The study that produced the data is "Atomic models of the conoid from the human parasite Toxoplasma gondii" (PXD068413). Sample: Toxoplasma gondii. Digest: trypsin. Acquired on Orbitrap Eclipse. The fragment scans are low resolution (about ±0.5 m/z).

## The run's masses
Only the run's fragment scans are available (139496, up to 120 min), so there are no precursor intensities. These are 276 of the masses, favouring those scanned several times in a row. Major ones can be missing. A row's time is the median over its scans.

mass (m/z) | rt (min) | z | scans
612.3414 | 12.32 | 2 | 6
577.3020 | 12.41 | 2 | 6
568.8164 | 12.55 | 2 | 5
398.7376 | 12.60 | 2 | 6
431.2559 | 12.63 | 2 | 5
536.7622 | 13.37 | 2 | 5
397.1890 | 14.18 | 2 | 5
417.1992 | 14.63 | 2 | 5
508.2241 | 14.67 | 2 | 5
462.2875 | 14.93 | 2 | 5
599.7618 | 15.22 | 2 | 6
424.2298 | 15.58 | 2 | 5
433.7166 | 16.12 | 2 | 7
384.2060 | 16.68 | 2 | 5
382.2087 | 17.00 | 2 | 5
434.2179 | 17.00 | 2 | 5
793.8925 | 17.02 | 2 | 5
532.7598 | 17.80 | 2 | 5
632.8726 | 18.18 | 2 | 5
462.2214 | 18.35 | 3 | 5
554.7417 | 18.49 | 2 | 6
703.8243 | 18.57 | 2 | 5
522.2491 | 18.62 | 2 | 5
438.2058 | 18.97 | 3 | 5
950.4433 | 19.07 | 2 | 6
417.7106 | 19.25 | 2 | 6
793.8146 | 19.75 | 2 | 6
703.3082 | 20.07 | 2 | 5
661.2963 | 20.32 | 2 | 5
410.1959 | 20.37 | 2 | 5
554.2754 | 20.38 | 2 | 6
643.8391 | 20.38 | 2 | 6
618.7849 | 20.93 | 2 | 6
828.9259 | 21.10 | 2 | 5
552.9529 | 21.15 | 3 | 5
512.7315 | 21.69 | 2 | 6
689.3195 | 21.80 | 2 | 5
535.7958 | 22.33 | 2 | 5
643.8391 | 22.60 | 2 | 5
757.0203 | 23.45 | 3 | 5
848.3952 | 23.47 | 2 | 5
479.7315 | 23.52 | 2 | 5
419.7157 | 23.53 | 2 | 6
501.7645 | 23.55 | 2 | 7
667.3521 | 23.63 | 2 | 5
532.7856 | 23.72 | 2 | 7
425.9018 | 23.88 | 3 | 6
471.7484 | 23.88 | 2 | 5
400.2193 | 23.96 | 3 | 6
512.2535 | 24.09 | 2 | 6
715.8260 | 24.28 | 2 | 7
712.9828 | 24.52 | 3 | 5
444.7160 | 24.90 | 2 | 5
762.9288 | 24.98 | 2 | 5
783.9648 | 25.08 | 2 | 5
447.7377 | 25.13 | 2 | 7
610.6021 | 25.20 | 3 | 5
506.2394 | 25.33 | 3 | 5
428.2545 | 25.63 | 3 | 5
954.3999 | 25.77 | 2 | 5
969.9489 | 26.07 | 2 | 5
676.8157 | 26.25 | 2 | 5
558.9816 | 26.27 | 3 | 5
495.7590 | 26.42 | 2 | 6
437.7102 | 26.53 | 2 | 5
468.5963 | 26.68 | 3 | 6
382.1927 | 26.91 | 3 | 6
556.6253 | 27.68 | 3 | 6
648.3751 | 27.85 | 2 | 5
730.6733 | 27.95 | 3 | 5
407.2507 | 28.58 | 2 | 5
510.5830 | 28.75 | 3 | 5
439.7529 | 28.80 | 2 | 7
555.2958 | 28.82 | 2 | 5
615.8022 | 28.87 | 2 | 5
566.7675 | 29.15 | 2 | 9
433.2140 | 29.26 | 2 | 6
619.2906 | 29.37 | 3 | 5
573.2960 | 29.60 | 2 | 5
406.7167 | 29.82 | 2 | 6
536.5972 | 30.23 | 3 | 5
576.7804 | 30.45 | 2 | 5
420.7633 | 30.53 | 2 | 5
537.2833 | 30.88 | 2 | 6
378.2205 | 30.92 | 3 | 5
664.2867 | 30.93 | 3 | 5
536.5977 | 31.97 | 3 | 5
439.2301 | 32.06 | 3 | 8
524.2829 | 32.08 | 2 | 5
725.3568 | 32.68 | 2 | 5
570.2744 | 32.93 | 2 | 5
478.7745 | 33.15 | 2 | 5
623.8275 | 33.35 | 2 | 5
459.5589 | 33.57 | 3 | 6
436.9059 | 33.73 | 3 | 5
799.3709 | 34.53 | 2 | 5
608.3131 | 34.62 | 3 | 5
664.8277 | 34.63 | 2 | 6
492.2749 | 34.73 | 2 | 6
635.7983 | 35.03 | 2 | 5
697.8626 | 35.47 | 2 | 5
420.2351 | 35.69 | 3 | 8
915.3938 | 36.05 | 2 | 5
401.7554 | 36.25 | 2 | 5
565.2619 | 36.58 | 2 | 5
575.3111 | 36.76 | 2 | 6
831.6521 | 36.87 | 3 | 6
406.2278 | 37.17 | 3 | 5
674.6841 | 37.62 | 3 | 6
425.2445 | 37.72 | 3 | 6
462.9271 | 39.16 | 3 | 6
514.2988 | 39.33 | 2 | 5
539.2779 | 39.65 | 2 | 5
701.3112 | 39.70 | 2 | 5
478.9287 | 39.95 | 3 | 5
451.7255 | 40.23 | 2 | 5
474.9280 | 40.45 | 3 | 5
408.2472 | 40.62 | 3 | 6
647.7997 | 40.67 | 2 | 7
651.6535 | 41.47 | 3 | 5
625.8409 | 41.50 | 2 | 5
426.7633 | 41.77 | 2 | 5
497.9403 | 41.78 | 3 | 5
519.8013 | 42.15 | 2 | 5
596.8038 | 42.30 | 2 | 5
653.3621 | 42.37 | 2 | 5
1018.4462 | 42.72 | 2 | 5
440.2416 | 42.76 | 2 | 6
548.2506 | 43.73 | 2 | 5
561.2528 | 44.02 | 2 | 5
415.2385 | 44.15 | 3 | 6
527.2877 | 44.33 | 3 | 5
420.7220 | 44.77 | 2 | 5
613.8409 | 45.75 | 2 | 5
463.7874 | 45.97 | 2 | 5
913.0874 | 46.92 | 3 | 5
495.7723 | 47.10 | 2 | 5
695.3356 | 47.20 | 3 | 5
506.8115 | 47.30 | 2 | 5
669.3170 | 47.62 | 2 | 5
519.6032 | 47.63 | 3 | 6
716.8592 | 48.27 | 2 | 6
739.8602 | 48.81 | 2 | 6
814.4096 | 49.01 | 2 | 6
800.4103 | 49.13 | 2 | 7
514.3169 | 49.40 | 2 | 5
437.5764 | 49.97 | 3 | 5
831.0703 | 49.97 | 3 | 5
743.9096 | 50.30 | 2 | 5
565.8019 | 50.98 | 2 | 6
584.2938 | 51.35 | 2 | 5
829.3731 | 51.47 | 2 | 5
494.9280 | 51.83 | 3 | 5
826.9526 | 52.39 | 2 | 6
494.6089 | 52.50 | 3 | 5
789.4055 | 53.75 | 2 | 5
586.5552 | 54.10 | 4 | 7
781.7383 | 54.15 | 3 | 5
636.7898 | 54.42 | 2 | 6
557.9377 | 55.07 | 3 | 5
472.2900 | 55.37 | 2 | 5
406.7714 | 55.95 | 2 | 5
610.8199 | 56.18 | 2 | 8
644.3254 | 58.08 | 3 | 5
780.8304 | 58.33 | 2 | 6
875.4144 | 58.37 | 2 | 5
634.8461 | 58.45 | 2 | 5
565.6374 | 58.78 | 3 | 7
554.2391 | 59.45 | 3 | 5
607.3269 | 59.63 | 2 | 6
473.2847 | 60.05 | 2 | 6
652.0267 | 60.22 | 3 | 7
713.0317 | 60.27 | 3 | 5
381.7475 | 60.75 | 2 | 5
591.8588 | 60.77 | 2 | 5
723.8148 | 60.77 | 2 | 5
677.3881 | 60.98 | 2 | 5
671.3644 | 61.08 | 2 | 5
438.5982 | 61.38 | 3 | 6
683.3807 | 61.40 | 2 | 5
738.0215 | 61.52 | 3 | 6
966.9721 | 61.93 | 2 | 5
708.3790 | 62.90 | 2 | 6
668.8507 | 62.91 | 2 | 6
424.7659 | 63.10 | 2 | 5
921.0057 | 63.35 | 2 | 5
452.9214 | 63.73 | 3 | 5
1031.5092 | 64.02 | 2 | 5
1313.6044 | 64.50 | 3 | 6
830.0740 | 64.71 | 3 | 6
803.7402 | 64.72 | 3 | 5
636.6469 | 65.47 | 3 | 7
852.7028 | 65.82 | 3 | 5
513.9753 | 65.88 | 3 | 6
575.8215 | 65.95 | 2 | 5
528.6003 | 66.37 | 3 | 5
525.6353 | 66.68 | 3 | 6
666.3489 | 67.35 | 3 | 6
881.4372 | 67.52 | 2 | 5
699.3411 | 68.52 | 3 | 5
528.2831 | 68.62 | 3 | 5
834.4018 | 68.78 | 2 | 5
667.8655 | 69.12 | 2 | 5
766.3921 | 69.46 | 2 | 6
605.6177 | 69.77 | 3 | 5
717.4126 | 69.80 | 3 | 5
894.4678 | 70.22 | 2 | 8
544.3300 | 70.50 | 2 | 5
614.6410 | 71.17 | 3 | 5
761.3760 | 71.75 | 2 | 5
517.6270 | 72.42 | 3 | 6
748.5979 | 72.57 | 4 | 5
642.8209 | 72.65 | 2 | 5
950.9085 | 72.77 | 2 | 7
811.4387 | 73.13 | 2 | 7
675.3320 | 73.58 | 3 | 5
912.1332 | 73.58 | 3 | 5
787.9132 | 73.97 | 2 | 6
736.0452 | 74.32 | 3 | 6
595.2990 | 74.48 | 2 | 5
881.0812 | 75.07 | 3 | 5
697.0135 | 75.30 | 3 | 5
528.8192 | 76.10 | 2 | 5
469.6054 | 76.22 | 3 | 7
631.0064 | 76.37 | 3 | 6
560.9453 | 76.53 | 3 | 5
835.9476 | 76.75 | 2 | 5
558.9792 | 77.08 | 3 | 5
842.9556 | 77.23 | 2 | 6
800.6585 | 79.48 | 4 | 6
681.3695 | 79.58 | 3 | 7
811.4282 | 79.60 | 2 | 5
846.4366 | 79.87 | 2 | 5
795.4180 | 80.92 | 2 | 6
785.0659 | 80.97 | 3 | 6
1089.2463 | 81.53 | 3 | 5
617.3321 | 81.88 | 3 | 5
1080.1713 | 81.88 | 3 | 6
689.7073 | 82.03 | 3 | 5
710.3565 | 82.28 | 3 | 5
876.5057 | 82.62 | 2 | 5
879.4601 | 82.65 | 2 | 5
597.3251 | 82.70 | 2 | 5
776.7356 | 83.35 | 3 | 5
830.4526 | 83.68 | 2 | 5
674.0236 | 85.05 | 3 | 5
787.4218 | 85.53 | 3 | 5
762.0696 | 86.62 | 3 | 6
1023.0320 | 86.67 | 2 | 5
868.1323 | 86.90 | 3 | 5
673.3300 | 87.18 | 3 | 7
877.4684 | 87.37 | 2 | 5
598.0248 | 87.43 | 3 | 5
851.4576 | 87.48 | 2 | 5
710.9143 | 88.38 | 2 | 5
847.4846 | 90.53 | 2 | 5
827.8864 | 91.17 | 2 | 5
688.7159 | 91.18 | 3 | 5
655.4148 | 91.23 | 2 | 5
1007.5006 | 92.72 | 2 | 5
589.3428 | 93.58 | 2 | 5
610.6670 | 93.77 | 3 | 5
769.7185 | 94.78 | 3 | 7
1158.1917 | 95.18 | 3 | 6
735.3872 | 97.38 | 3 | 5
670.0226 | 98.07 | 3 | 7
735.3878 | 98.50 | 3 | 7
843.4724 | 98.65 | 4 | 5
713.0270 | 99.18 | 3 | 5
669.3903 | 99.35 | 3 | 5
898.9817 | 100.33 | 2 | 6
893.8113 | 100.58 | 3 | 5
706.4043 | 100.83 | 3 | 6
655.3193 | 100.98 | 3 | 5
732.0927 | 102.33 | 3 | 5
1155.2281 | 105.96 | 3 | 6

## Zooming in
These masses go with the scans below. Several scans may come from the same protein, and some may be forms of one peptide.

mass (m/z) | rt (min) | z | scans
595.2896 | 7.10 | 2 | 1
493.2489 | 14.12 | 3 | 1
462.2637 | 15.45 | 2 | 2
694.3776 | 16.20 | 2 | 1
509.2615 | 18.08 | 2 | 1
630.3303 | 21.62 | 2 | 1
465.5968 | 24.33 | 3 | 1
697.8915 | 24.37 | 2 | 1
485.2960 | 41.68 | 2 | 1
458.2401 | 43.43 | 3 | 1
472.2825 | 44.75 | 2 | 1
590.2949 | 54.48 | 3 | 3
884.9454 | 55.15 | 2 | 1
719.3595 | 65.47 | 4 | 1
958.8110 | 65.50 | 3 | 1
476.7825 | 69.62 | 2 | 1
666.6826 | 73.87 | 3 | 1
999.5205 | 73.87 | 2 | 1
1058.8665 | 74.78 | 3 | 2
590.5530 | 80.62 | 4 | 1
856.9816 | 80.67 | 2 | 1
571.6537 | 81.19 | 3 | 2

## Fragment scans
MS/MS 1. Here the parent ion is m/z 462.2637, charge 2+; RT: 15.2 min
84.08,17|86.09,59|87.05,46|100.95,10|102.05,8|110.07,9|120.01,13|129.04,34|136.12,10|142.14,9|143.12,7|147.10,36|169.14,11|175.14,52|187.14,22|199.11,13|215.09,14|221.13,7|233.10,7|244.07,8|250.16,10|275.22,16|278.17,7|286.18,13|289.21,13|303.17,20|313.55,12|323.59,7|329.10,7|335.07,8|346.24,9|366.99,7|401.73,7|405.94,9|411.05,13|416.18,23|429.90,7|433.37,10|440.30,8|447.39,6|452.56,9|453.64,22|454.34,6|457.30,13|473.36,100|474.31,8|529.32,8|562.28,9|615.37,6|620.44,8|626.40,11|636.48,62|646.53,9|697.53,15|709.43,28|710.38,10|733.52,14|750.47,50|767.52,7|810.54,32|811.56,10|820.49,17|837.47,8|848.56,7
Interpreted peaks:
147.10 → y1
275.22 → y2
346.24 → y3
433.37 → y4
562.28 → y5
709.43 → y6
810.54 → y7
405.94 → y7²⁺
215.09 → b2
129.04 → y1-H2O
187.14 → a2
120.01 → imm(F)
710.38 → y6 isotope
811.56 → y7 isotope
Candidate sequences:
1. LTFESAKK: high, 98%
From: Proteophosphoglycan PPG1 (TGRH88_002390, A0A7J6KE91)

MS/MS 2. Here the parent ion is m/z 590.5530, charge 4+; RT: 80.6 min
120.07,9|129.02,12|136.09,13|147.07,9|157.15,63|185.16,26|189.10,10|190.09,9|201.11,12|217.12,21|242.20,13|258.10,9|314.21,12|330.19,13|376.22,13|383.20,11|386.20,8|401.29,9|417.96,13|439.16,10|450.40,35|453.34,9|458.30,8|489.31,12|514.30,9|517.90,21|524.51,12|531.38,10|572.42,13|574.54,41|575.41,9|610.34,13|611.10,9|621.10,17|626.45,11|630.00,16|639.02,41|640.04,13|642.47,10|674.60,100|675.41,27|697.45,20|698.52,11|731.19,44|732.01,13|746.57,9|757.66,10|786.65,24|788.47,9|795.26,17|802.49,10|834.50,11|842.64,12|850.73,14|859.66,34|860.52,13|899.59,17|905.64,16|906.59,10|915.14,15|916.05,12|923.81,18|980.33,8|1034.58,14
Interpreted peaks:
147.07 → y1
376.22 → y3
489.31 → y4
626.45 → y5
697.45 → y6
834.50 → y7
417.96 → y7²⁺
905.64 → y8
453.34 → y8²⁺
1034.58 → y9
517.90 → y9²⁺
574.54 → y10²⁺
639.02 → y11²⁺
674.60 → y12²⁺
731.19 → y13²⁺
795.26 → y14²⁺
859.66 → y15²⁺
923.81 → y16²⁺
980.33 → y17²⁺
185.16 → b2
401.29 → b4
514.30 → b5
642.47 → b6
899.59 → b8
157.15 → a2
698.52 → y6 isotope
906.59 → y8 isotope
Candidate sequences:
1. ALSELQEQLAELEAHAHINDK: high, 99%
From: Proteophosphoglycan PPG1 (TGRH88_002390, A0A7J6KE91)

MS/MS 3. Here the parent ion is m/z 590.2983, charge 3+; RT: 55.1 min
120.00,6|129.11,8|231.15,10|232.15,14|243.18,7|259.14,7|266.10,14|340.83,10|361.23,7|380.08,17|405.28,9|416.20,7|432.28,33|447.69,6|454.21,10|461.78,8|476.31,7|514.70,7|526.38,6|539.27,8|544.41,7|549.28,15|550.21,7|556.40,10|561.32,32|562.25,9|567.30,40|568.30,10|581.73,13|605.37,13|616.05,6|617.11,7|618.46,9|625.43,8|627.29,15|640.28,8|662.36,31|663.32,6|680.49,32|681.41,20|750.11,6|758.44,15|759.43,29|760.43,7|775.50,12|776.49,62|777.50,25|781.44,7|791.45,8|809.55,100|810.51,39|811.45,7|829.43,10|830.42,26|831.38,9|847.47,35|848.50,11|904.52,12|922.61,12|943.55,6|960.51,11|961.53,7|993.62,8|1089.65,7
Interpreted peaks:
232.15 → y2
361.23 → y3
432.28 → y4
561.32 → y5
662.36 → y6
776.49 → y7
847.47 → y8
960.51 → y9
266.10 → b2
454.21 → b4
567.30 → b5
680.49 → b6
340.83 → b6²⁺
809.55 → b7
405.28 → b7²⁺
922.61 → b8
461.78 → b8²⁺
993.62 → b9
758.44 → y7-H2O
759.43 → y7-NH3
829.43 → y8-H2O
830.42 → y8-NH3
943.55 → y9-NH3
549.28 → b5-H2O
791.45 → b7-H2O
904.52 → b8-H2O
781.44 → a7
550.21 → b5-H2O isotope
562.25 → y5 isotope
568.30 → b5 isotope
777.50 → y7 isotope
810.51 → b7 isotope
831.38 → y8-NH3 isotope
848.50 → y8 isotope
961.53 → y9 isotope
Candidate sequences:
1. HQTSLLELANTEAEGR: high, 99%
From: Proteophosphoglycan PPG1 (TGRH88_002390, A0A7J6KE91)

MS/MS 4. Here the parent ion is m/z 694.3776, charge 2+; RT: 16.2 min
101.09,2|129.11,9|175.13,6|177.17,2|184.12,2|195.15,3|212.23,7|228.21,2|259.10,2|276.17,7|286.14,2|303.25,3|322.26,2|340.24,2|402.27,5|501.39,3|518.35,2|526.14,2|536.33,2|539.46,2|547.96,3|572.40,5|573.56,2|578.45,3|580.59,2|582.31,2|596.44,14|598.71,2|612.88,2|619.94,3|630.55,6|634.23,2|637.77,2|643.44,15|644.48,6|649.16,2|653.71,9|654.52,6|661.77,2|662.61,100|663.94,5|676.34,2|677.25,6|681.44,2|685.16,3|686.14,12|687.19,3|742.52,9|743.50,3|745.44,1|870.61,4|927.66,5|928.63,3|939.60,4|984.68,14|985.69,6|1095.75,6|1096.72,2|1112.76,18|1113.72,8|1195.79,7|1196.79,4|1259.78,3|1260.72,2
Interpreted peaks:
175.13 → y1
303.25 → y2
402.27 → y3
501.39 → y4
572.40 → y5
643.44 → y6
742.52 → y7
870.61 → y8
927.66 → y9
984.68 → y10
1112.76 → y11
1259.78 → y12
630.55 → y12²⁺
276.17 → b2
518.35 → b5
745.44 → b7
1195.79 → b12-H2O
101.09 → a1
686.14 → precursor-NH3²⁺
573.56 → y5 isotope
644.48 → y6 isotope
743.50 → y7 isotope
928.63 → y9 isotope
985.69 → y10 isotope
1113.72 → y11 isotope
1260.72 → y12 isotope
Candidate sequences:
1. KM[+15.9949]QGGQVAAVVQR: high, 99%
From: Proteophosphoglycan PPG1 (TGRH88_002390, A0A7J6KE91)

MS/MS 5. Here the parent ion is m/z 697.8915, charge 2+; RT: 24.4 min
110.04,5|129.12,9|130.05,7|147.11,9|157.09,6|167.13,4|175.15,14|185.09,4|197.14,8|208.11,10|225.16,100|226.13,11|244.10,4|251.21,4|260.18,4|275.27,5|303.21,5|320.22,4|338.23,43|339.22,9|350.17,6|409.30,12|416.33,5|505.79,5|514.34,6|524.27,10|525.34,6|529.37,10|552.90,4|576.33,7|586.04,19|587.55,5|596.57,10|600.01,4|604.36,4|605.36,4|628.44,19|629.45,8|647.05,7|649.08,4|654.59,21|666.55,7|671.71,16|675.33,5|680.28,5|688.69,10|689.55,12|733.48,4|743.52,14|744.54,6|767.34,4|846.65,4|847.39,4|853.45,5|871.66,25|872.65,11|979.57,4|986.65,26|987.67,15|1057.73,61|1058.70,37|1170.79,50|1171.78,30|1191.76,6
Interpreted peaks:
175.15 → y1
303.21 → y2
416.33 → y3
529.37 → y4
628.44 → y5
743.52 → y6
871.66 → y7
986.65 → y8
1057.73 → y9
1170.79 → y10
586.04 → y10²⁺
654.59 → y11²⁺
225.16 → b2
338.23 → b3
409.30 → b4
524.27 → b5
767.34 → b7
979.57 → b9
157.09 → y1-H2O
208.11 → b2-NH3
320.22 → b3-H2O
197.14 → a2
110.04 → imm(H)
629.45 → y5 isotope
744.54 → y6 isotope
872.65 → y7 isotope
987.67 → y8 isotope
1058.70 → y9 isotope
1171.78 → y10 isotope
Candidate sequences:
1. SHLADKDVLLQR: high, 99%
From: Proteophosphoglycan PPG1 (TGRH88_002390, A0A7J6KE91)

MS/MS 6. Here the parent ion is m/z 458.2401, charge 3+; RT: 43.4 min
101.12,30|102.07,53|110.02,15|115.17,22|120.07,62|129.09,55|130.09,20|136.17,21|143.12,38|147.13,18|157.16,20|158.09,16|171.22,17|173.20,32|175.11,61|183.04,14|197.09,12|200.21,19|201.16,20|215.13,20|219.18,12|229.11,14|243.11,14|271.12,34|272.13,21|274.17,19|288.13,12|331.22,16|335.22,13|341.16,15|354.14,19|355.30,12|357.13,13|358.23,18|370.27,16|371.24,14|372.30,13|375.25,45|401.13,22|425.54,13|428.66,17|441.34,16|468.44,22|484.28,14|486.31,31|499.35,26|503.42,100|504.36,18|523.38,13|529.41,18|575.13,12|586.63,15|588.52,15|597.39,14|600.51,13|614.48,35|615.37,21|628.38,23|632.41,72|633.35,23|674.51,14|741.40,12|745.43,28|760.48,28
Interpreted peaks:
175.11 → y1
274.17 → y2
375.25 → y3
503.42 → y4
632.41 → y5
745.43 → y6
143.12 → b2
271.12 → b3
370.27 → b4
499.35 → b5
628.38 → b6
741.40 → b7
157.16 → y1-H2O
358.23 → y3-NH3
486.31 → y4-NH3
115.17 → a2
504.36 → y4 isotope
633.35 → y5 isotope
Candidate sequences:
1. AAQVEELEQTVR: high, 99%
From: Proteophosphoglycan PPG1 (TGRH88_002390, A0A7J6KE91)

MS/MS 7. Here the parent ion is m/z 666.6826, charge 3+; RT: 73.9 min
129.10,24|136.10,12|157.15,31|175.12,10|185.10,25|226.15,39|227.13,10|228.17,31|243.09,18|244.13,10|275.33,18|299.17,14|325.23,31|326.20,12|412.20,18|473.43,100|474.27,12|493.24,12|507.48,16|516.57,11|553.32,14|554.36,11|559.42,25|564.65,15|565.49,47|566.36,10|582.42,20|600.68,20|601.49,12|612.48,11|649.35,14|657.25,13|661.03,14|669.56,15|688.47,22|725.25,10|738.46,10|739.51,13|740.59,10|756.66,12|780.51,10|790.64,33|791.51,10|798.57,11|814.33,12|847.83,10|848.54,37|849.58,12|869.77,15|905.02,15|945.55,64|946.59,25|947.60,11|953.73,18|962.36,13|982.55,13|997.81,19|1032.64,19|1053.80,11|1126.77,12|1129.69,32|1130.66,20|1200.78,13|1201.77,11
Interpreted peaks:
559.42 → y5
688.47 → y6
848.54 → y7
945.55 → y8
473.43 → y8²⁺
1032.64 → y9
1129.69 → y10
565.49 → y10²⁺
1200.78 → y11
612.48 → b6
780.51 → b8-H2O
157.15 → y1-H2O or b2-H2O
175.12 → b2 or y1
798.57 → b8 or y15-H2O²⁺
661.03 → precursor-H2O³⁺
849.58 → y7 isotope
946.59 → y8 isotope
1130.66 → y10 isotope
1201.77 → y11 isotope
Candidate sequences:
1. SSLPQVSVAPSPC[+57.0215]ESLALR: high, 99%
From: Proteophosphoglycan PPG1 (TGRH88_002390, A0A7J6KE91)

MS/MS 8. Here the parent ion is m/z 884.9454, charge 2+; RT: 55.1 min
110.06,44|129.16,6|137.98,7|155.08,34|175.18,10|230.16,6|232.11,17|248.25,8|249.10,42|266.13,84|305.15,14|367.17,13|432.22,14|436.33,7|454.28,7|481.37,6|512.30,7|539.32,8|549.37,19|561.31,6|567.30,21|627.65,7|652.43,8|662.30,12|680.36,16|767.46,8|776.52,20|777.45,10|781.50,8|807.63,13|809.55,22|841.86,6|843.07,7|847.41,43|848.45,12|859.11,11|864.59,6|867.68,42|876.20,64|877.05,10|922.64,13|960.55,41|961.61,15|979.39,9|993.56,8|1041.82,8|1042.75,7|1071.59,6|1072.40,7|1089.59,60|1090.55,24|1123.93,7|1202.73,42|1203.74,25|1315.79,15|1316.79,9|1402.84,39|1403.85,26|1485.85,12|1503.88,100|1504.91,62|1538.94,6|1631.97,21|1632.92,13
Same neutral mass as scan 3, at another charge and at about the same time. The peaks in common include that scan's b9, y2, y4, y5, y6, y7, y8 and y9.
Interpreted peaks:
175.18 → y1
232.11 → y2
432.22 → y4
561.31 → y5
662.30 → y6
776.52 → y7
847.41 → y8
960.55 → y9
1089.59 → y10
1202.73 → y11
1315.79 → y12
1402.84 → y13
1503.88 → y14
1631.97 → y15
266.13 → b2
367.17 → b3
454.28 → b4
567.30 → b5
680.36 → b6
809.55 → b7
922.64 → b8
993.56 → b9
1071.59 → y10-H2O
1072.40 → y10-NH3
1485.85 → y14-H2O
807.63 → y15-H2O²⁺
248.25 → b2-H2O
249.10 → b2-NH3
436.33 → b4-H2O
549.37 → b5-H2O
539.32 → a5
652.43 → a6
781.50 → a7
876.20 → precursor-H2O²⁺
777.45 → y7 isotope
848.45 → y8 isotope
961.61 → y9 isotope
1090.55 → y10 isotope
1203.74 → y11 isotope
1316.79 → y12 isotope
1403.85 → y13 isotope
1504.91 → y14 isotope
1632.92 → y15 isotope
Candidate sequences:
1. HQTSLLELANTEAEGR: high, 99%
From: Proteophosphoglycan PPG1 (TGRH88_002390, A0A7J6KE91)

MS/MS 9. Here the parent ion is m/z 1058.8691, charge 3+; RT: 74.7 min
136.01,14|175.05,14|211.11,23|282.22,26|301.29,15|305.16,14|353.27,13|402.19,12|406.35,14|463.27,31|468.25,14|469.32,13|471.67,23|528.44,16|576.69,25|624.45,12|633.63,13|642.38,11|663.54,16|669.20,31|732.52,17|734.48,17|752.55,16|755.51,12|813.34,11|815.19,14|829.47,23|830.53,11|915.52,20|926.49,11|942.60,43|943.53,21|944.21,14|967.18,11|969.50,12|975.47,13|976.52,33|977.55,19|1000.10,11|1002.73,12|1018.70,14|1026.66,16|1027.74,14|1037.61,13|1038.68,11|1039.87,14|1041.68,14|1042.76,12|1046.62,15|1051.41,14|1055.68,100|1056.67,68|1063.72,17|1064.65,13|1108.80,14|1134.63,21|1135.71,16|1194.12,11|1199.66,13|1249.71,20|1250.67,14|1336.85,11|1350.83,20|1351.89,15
Interpreted peaks:
305.16 → y3
463.27 → y5
663.54 → y7
734.48 → y8
976.52 → y11
1063.72 → y12
1134.63 → y13
1249.71 → y14
1350.83 → y15
301.29 → b2
402.19 → b3
829.47 → b8
942.60 → b9
1055.68 → b10
528.44 → b10²⁺
633.63 → b12²⁺
1336.85 → b13
669.20 → b13²⁺
1046.62 → y12-NH3
1037.61 → b10-H2O
136.01 → imm(Y)
830.53 → b8 isotope
943.53 → b9 isotope
977.55 → y11 isotope
1038.68 → b10-H2O isotope
1064.65 → y12 isotope
1135.71 → y13 isotope
1250.67 → y14 isotope
1351.89 → y15 isotope
Candidate sequences:
1. HYTPTASALLPLAVSSSQTDASGANASLSASAK: high, 99%
From: Proteophosphoglycan PPG1 (TGRH88_002390, A0A7J6KE91)

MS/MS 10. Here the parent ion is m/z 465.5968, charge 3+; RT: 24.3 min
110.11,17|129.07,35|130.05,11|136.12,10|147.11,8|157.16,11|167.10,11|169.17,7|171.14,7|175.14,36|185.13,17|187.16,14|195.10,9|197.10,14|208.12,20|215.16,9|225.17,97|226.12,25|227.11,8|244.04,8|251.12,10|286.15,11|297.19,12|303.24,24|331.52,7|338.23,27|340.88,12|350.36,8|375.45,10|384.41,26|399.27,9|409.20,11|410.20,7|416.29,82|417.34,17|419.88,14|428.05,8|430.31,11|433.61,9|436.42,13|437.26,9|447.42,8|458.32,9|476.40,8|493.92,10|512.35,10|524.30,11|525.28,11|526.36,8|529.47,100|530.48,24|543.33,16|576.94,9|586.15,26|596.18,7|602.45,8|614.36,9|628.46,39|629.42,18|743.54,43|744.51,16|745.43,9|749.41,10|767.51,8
Same neutral mass as scan 5, at another charge and at about the same time. The peaks in common include that scan's b5, b7, y1, y2, y3, y5, y6 and y10²⁺.
Interpreted peaks:
175.14 → y1
303.24 → y2
416.29 → y3
628.46 → y5
743.54 → y6
436.42 → y7²⁺
493.92 → y8²⁺
586.15 → y10²⁺
225.17 → b2
338.23 → b3
409.20 → b4
524.30 → b5
767.51 → b7
384.41 → b7²⁺
157.16 → y1-H2O
399.27 → y3-NH3
512.35 → y4-NH3
749.41 → b7-H2O
529.47 → y4 or y9²⁺
110.11 → imm(H)
417.34 → y3 isotope
629.42 → y5 isotope
744.51 → y6 isotope
Candidate sequences:
1. SHLADKDVLLQR: high, 99%
From: Proteophosphoglycan PPG1 (TGRH88_002390, A0A7J6KE91)

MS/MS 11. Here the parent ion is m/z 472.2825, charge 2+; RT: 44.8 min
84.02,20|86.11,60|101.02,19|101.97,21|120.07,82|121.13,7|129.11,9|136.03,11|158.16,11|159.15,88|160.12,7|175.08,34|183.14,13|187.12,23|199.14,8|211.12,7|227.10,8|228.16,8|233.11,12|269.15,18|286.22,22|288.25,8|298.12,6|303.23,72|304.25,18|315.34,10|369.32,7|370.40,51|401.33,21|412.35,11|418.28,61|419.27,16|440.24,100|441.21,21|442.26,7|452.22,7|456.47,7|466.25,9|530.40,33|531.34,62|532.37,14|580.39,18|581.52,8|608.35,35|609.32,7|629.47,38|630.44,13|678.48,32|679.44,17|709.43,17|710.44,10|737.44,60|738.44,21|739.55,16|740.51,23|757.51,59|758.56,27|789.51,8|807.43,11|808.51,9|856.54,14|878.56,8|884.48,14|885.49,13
Interpreted peaks:
175.08 → y1
288.25 → y2
401.33 → y3
530.40 → y4
629.47 → y5
757.51 → y6
856.54 → y7
187.12 → b2
158.16 → y1-NH3
740.51 → y6-NH3
298.12 → b3-NH3
159.15 → a2
315.34 → b3 or y5²⁺
86.11 → imm(L/I)
630.44 → y5 isotope
758.56 → y6 isotope
Candidate sequences:
1. SVQVELLR: high, 99%
From: Proteophosphoglycan PPG1 (TGRH88_002390, A0A7J6KE91)

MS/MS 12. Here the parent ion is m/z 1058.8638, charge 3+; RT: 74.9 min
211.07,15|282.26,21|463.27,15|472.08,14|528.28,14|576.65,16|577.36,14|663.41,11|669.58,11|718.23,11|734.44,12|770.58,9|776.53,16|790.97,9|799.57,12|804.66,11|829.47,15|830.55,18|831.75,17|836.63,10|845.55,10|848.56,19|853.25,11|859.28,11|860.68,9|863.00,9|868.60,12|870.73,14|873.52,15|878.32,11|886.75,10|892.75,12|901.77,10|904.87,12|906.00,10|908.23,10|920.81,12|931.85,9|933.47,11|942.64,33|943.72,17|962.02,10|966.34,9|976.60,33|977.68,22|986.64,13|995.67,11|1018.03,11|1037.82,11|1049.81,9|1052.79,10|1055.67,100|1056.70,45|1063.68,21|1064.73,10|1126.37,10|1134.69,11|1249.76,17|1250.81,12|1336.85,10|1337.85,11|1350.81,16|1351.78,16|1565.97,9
Same precursor as scan 9 and at about the same time. The peaks in common include scan 9's y5, y7, y8, y11, y12, y13, y14 and y15.
Interpreted peaks:
463.27 → y5
663.41 → y7
734.44 → y8
848.56 → y9
976.60 → y11
1063.68 → y12
1134.69 → y13
1249.76 → y14
1350.81 → y15
1565.97 → y17
870.73 → y19²⁺
829.47 → b8
942.64 → b9
472.08 → b9²⁺
1055.67 → b10
1336.85 → b13
830.55 → y9-H2O
943.72 → b9 isotope
977.68 → y11 isotope
1064.73 → y12 isotope
1250.81 → y14 isotope
1351.78 → y15 isotope
Candidate sequences:
1. HYTPTASALLPLAVSSSQTDASGANASLSASAK: fairly high, 90%
From: Proteophosphoglycan PPG1 (TGRH88_002390, A0A7J6KE91)

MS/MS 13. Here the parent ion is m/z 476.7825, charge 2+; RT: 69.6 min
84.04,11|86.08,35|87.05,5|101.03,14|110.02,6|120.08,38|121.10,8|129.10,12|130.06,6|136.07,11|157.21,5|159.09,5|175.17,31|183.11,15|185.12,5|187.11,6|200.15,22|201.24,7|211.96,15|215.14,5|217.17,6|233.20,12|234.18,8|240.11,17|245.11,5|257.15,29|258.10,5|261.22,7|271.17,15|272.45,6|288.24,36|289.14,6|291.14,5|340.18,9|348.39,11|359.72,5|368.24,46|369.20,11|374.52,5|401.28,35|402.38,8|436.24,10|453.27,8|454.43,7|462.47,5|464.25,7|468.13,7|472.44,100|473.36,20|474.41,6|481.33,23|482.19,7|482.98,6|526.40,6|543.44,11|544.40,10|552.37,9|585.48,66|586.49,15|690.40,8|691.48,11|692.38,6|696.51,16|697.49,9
Interpreted peaks:
175.17 → y1
288.24 → y2
401.28 → y3
472.44 → y4
585.48 → y5
240.11 → b3
368.24 → b4
481.33 → b5
552.37 → b6
157.21 → y1-H2O
271.17 → y2-NH3
696.51 → y6-NH3
464.25 → b5-NH3
84.04 → a1
340.18 → a4
453.27 → a5
86.08 → imm(L/I)
369.20 → b4 isotope
402.38 → y3 isotope
473.36 → y4 isotope
482.19 → b5 isotope
586.49 → y5 isotope
697.49 → y6-NH3 isotope
Candidate sequences:
1. [-17.0265]-QGAQLAILR: high, 99%
From: Proteophosphoglycan PPG1 (TGRH88_002390, A0A7J6KE91)

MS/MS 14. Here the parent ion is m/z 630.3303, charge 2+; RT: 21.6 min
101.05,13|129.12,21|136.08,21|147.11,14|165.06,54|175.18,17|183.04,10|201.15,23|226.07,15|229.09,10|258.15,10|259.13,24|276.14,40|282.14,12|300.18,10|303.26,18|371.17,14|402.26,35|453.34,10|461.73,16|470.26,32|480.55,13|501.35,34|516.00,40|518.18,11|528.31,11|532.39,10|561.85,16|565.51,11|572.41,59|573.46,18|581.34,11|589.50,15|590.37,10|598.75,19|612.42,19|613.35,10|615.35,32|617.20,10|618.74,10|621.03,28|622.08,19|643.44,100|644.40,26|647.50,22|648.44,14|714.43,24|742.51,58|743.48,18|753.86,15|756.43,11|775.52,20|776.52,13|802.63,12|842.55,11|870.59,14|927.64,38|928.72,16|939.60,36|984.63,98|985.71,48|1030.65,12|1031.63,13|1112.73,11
Compared with scan 4, this peptide measures about 128.09 Da lighter. Recurring here: scan 4's y4, y5, y6, y7, y8, y9, y10 and y11. Moved by the same mass: that scan's b7 to 617.20 (b6 here).
Interpreted peaks:
175.18 → y1
303.26 → y2
402.26 → y3
501.35 → y4
572.41 → y5
643.44 → y6
742.51 → y7
870.59 → y8
927.64 → y9
984.63 → y10
1112.73 → y11
276.14 → b2
518.18 → b5
617.20 → b6
258.15 → b2-H2O
259.13 → b2-NH3
939.60 → b10-H2O
573.46 → y5 isotope
644.40 → y6 isotope
743.48 → y7 isotope
928.72 → y9 isotope
985.71 → y10 isotope
Candidate sequences:
1. M[+15.9949]QGGQVAAVVQR: high, 99%
From: Proteophosphoglycan PPG1 (TGRH88_002390, A0A7J6KE91)

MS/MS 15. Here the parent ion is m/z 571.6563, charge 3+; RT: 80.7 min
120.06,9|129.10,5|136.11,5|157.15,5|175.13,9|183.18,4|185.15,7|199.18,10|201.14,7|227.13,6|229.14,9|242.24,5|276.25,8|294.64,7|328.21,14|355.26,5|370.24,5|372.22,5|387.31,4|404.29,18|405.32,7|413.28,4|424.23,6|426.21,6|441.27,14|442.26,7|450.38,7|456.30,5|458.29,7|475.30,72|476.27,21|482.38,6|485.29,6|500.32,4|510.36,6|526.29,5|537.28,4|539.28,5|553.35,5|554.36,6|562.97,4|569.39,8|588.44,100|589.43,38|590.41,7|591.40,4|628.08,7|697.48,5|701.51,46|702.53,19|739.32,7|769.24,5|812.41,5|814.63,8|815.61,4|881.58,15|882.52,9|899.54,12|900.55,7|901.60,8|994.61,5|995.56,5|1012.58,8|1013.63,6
Interpreted peaks:
175.13 → y1
276.25 → y2
404.29 → y3
475.30 → y4
588.44 → y5
701.51 → y6
814.63 → y7
901.60 → y8
229.14 → b2
328.21 → b3
569.39 → b5
697.48 → b6
812.41 → b7
899.54 → b8
450.38 → b8²⁺
1012.58 → b9
157.15 → y1-H2O
458.29 → y4-NH3
881.58 → b8-H2O
994.61 → b9-H2O
201.14 → a2
441.27 → b4 or b8-H2O²⁺
405.32 → y3 isotope
476.27 → y4 isotope
589.43 → y5 isotope
702.53 → y6 isotope
815.61 → y7 isotope
882.52 → b8-H2O isotope
900.55 → b8 isotope
1013.63 → b9 isotope
Candidate sequences:
1. IDVLQQDSLILAQTR: high, 99%
From: Proteophosphoglycan PPG1 (TGRH88_002390, A0A7J6KE91)

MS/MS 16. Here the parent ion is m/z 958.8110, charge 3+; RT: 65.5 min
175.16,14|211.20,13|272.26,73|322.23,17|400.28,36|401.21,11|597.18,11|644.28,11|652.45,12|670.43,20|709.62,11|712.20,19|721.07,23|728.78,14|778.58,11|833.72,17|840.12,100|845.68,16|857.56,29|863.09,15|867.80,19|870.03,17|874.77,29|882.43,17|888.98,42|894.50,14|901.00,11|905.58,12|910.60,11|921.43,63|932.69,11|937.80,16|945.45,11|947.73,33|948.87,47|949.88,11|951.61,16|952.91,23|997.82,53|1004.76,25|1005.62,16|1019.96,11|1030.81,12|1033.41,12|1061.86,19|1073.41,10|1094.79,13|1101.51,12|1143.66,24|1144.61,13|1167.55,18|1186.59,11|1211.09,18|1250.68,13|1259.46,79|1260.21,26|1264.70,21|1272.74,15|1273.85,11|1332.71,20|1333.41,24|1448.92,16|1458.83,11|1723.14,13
Interpreted peaks:
175.16 → y1
721.07 → y15²⁺
874.77 → y18²⁺
947.73 → y19²⁺
1004.76 → y20²⁺
1073.41 → y21²⁺
778.58 → y23³⁺
1259.46 → y25²⁺
840.12 → y25³⁺
1332.71 → y26²⁺
888.98 → y26³⁺
921.43 → y27³⁺
211.20 → b2
901.00 → b27³⁺
1101.51 → y11-NH3
870.03 → b17-H2O²⁺
1167.55 → y23²⁺ or b11-NH3
952.91 → precursor-H2O³⁺
Candidate sequences:
1. LPFPSTSHLFGSYPPAGSPSSRPSSASR: fairly high, 90%
From: Proteophosphoglycan PPG1 (TGRH88_002390, A0A7J6KE91)

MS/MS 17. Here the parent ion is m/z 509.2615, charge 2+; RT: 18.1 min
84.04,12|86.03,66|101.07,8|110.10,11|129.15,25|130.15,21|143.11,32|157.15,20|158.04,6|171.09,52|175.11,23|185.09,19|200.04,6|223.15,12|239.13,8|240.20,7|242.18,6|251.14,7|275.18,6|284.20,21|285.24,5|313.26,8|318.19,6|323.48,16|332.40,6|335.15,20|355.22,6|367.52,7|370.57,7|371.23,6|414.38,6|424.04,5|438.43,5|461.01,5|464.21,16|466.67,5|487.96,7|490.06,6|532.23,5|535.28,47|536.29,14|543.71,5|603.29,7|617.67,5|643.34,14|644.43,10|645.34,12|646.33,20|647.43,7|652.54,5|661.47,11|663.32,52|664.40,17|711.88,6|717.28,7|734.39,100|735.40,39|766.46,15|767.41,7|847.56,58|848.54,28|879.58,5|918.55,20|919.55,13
Interpreted peaks:
175.11 → y1
335.15 → y2
464.21 → y3
535.28 → y4
663.32 → y5
734.39 → y6
847.56 → y7
918.55 → y8
171.09 → b2
284.20 → b3
355.22 → b4
157.15 → y1-H2O
318.19 → y2-NH3
645.34 → y5-H2O
646.33 → y5-NH3
717.28 → y6-NH3
143.11 → a2
86.03 → imm(L/I)
536.29 → y4 isotope
647.43 → y5-NH3 isotope
664.40 → y5 isotope
735.40 → y6 isotope
848.54 → y7 isotope
919.55 → y8 isotope
Candidate sequences:
1. VALAQAEC[+57.0215]R: high, 99%
From: Proteophosphoglycan PPG1 (TGRH88_002390, A0A7J6KE91)

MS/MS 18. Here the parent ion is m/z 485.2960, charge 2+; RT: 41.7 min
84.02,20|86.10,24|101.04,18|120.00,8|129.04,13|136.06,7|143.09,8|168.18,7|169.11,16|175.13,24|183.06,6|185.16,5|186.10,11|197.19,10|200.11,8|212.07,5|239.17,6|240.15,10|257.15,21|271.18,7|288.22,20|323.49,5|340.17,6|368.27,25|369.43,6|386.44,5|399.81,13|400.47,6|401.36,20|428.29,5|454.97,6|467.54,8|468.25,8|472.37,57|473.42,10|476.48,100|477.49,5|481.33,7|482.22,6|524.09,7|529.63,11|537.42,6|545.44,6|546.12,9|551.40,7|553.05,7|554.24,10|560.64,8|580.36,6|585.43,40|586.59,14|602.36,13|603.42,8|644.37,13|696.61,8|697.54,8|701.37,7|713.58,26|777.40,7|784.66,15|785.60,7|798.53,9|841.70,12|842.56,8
Compared with scan 13, the neutral mass is about 17.03 Da heavier. Shared peaks include that scan's y1, y2, y3, y4 and y5. Moved by the same mass: that scan's b3 to 257.15.
Interpreted peaks:
175.13 → y1
288.22 → y2
401.36 → y3
472.37 → y4
585.43 → y5
713.58 → y6
784.66 → y7
841.70 → y8
186.10 → b2
257.15 → b3
271.18 → y2-NH3
168.18 → b2-H2O
169.11 → b2-NH3
239.17 → b3-H2O
240.15 → b3-NH3
368.27 → b4-NH3
481.33 → b5-NH3
551.40 → b6-H2O
777.40 → b8-H2O
101.04 → a1
476.48 → precursor-H2O²⁺
86.10 → imm(L/I)
369.43 → b4-NH3 isotope
473.42 → y4 isotope
586.59 → y5 isotope
785.60 → y7 isotope
Candidate sequences:
1. QGAQLAILR: high, 99%
From: Proteophosphoglycan PPG1 (TGRH88_002390, A0A7J6KE91)

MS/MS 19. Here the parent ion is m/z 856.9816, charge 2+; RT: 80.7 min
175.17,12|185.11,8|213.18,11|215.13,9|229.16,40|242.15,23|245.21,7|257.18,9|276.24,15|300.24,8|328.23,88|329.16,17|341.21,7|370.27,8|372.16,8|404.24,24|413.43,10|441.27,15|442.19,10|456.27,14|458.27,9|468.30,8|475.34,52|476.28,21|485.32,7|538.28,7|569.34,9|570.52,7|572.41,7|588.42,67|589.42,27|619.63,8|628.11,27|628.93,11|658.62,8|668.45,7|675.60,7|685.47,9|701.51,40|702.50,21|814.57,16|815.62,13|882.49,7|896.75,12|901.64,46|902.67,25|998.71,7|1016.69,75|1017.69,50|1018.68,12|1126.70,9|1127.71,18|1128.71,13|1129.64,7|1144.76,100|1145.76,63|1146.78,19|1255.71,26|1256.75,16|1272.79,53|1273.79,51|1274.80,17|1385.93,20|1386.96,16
The same neutral mass as scan 15, in a different charge state and at about the same time. Recurring here: that scan's y1, y2, y3, y4, y5, y6, y7 and y8.
Interpreted peaks:
175.17 → y1
276.24 → y2
404.24 → y3
475.34 → y4
588.42 → y5
701.51 → y6
814.57 → y7
901.64 → y8
1016.69 → y9
1144.76 → y10
1272.79 → y11
1385.93 → y12
229.16 → b2
328.23 → b3
441.27 → b4
569.34 → b5
458.27 → y4-NH3
998.71 → y9-H2O
1126.70 → y10-H2O
1127.71 → y10-NH3
1255.71 → y11-NH3
628.11 → y11-H2O²⁺
882.49 → b8-NH3
300.24 → a3
413.43 → a4
476.28 → y4 isotope
589.42 → y5 isotope
702.50 → y6 isotope
902.67 → y8 isotope
1017.69 → y9 isotope
1128.71 → y10-NH3 isotope
1145.76 → y10 isotope
1256.75 → y11-NH3 isotope
1273.79 → y11 isotope
1386.96 → y12 isotope
Candidate sequences:
1. IDVLQQDSLILAQTR: high, 99%
From: Proteophosphoglycan PPG1 (TGRH88_002390, A0A7J6KE91)

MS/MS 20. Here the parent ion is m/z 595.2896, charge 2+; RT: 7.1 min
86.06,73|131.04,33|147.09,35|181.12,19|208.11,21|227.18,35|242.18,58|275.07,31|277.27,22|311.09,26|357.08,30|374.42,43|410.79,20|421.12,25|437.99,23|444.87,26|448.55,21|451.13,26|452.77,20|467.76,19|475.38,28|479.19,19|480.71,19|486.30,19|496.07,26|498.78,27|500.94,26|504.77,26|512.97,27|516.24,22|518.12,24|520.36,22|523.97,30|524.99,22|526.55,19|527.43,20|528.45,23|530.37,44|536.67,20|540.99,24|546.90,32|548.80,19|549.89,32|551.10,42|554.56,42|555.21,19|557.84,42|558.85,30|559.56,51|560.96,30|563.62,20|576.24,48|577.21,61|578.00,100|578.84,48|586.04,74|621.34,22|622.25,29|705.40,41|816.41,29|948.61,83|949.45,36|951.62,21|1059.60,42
Interpreted peaks:
147.09 → y1
275.07 → y2
475.38 → y4
576.24 → y5
705.40 → y6
948.61 → y8
242.18 → b2
357.08 → b3
816.41 → y7-NH3 or a7
586.04 → precursor-H2O²⁺
949.45 → y8 isotope
Candidate sequences:
1. LQDQETEAQK: high, 99%
From: Proteophosphoglycan PPG1 (TGRH88_002390, A0A7J6KE91)

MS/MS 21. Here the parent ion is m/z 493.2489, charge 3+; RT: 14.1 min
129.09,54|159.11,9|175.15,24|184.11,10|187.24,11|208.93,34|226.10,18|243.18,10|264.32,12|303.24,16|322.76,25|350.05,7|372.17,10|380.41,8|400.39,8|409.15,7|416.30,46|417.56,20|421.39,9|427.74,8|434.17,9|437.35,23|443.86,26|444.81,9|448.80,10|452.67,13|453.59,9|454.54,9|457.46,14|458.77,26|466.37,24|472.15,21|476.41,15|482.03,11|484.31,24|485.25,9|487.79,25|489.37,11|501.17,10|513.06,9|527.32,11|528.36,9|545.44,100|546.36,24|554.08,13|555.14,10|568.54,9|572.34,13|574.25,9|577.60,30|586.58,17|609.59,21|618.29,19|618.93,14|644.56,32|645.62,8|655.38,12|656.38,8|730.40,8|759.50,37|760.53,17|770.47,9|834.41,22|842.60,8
Interpreted peaks:
175.15 → y1
303.24 → y2
416.30 → y3
208.93 → y3²⁺
545.44 → y4
644.56 → y5
759.50 → y6
380.41 → y6²⁺
489.37 → y8²⁺
554.08 → y9²⁺
618.29 → y10²⁺
243.18 → b2
372.17 → b3
572.34 → b5
834.41 → b7
484.31 → b4-NH3
485.25 → b4-NH3 isotope
546.36 → y4 isotope
645.62 → y5 isotope
760.53 → y6 isotope
Candidate sequences:
1. NKEEAM[+15.9949]DVELKR: high, 99%
From: Proteophosphoglycan PPG1 (TGRH88_002390, A0A7J6KE91)

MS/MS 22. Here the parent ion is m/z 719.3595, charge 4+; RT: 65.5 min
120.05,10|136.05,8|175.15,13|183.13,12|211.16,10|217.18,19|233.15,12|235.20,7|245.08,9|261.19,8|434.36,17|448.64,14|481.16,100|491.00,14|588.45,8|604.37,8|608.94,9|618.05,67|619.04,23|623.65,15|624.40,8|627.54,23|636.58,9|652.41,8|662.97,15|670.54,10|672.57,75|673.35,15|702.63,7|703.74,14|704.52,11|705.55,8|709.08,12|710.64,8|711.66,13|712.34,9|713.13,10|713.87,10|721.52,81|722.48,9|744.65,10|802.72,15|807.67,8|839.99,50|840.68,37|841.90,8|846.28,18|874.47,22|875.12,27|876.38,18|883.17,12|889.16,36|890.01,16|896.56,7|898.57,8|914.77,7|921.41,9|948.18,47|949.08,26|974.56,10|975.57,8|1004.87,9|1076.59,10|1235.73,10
Same neutral mass as scan 16, in a different charge state and at about the same time. Recurring here: that scan's b2, y1, y18²⁺, y19²⁺, y20²⁺, y25³⁺, y26³⁺ and y27³⁺.
Interpreted peaks:
175.15 → y1
604.37 → y6
588.45 → y12²⁺
672.57 → y14²⁺
448.64 → y14³⁺
481.16 → y15³⁺
802.72 → y16²⁺
846.28 → y17²⁺
874.47 → y18²⁺
948.18 → y19²⁺
1004.87 → y20²⁺
807.67 → y24³⁺
839.99 → y25³⁺
889.16 → y26³⁺
921.41 → y27³⁺
211.16 → b2
434.36 → b8²⁺
491.00 → b9²⁺
636.58 → b12²⁺
245.08 → y2-NH3
183.13 → a2
120.05 → imm(F)
136.05 → imm(Y)
Candidate sequences:
1. LPFPSTSHLFGSYPPAGSPSSRPSSASR: high, 99%
From: Proteophosphoglycan PPG1 (TGRH88_002390, A0A7J6KE91)

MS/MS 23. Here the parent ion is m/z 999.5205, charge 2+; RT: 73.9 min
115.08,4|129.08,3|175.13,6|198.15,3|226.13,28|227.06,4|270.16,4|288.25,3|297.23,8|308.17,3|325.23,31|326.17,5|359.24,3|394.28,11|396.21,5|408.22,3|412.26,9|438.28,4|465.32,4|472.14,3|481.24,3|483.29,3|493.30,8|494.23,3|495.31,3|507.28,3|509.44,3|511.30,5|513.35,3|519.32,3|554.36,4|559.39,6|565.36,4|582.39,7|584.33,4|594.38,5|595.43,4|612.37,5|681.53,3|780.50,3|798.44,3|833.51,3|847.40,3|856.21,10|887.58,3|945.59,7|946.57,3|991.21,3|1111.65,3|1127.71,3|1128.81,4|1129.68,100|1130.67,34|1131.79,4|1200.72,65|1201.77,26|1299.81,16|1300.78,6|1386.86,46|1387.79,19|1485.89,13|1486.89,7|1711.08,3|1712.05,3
The same neutral mass as scan 7, at another charge and at about the same time. Shared peaks include that scan's b6, y5, y8, y10, y10²⁺ and y11.
Interpreted peaks:
359.24 → y3
559.39 → y5
945.59 → y8
1129.68 → y10
565.36 → y10²⁺
1200.72 → y11
1299.81 → y12
1386.86 → y13
1485.89 → y14
856.21 → y16²⁺
513.35 → b5
612.37 → b6
798.44 → b8
1111.65 → y10-H2O
270.16 → b3-H2O
495.31 → b5-H2O
594.38 → b6-H2O
681.53 → b7-H2O
780.50 → b8-H2O
946.57 → y8 isotope
1130.67 → y10 isotope
1201.77 → y11 isotope
1300.78 → y12 isotope
1387.79 → y13 isotope
1486.89 → y14 isotope
Candidate sequences:
1. SSLPQVSVAPSPC[+57.0215]ESLALR: high, 99%
From: Proteophosphoglycan PPG1 (TGRH88_002390, A0A7J6KE91)

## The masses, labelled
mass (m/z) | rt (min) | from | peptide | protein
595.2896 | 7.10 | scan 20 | LQDQETEAQK | Proteophosphoglycan PPG1 (A0A7J6KE91)
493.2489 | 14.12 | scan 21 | NKEEAM[+15.9949]DVELKR | Proteophosphoglycan PPG1 (A0A7J6KE91)
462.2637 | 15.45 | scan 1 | LTFESAKK | Proteophosphoglycan PPG1 (A0A7J6KE91)
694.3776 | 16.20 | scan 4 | KM[+15.9949]QGGQVAAVVQR | Proteophosphoglycan PPG1 (A0A7J6KE91)
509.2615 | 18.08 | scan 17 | VALAQAEC[+57.0215]R | Proteophosphoglycan PPG1 (A0A7J6KE91)
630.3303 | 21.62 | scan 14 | M[+15.9949]QGGQVAAVVQR | Proteophosphoglycan PPG1 (A0A7J6KE91)
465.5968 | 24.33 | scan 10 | SHLADKDVLLQR | Proteophosphoglycan PPG1 (A0A7J6KE91)
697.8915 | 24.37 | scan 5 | SHLADKDVLLQR | Proteophosphoglycan PPG1 (A0A7J6KE91)
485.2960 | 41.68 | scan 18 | QGAQLAILR | Proteophosphoglycan PPG1 (A0A7J6KE91)
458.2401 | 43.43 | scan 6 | AAQVEELEQTVR | Proteophosphoglycan PPG1 (A0A7J6KE91)
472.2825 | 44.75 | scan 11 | SVQVELLR | Proteophosphoglycan PPG1 (A0A7J6KE91)
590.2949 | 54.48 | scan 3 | HQTSLLELANTEAEGR | Proteophosphoglycan PPG1 (A0A7J6KE91)
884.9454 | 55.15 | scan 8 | HQTSLLELANTEAEGR | Proteophosphoglycan PPG1 (A0A7J6KE91)
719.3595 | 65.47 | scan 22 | LPFPSTSHLFGSYPPAGSPSSRPSSASR | Proteophosphoglycan PPG1 (A0A7J6KE91)
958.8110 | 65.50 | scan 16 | LPFPSTSHLFGSYPPAGSPSSRPSSASR | Proteophosphoglycan PPG1 (A0A7J6KE91)
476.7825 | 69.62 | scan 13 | [-17.0265]-QGAQLAILR | Proteophosphoglycan PPG1 (A0A7J6KE91)
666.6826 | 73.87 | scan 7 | SSLPQVSVAPSPC[+57.0215]ESLALR | Proteophosphoglycan PPG1 (A0A7J6KE91)
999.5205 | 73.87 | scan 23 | SSLPQVSVAPSPC[+57.0215]ESLALR | Proteophosphoglycan PPG1 (A0A7J6KE91)
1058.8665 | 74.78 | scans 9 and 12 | HYTPTASALLPLAVSSSQTDASGANASLSASAK | Proteophosphoglycan PPG1 (A0A7J6KE91)
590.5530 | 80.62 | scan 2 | ALSELQEQLAELEAHAHINDK | Proteophosphoglycan PPG1 (A0A7J6KE91)
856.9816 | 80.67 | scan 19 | IDVLQQDSLILAQTR | Proteophosphoglycan PPG1 (A0A7J6KE91)
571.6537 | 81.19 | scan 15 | IDVLQQDSLILAQTR | Proteophosphoglycan PPG1 (A0A7J6KE91)

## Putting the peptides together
- Scans 1, 2, 3, 4, 5, 6, 7, 8, 9, 10, 11, 12, 13, 14, 15, 16, 17, 18, 19, 20, 21, 22 and 23: 16 peptides of Proteophosphoglycan PPG1 (TGRH88_002390, A0A7J6KE91). These scans cover residues 696-711, 718-725, 759-771, 779-799, 821-830, 858-869, 893-904, 930-958, 975-989, 1009-1017, 1061-1088, 1104-1122 and 1140-1172 of its 1529 residues.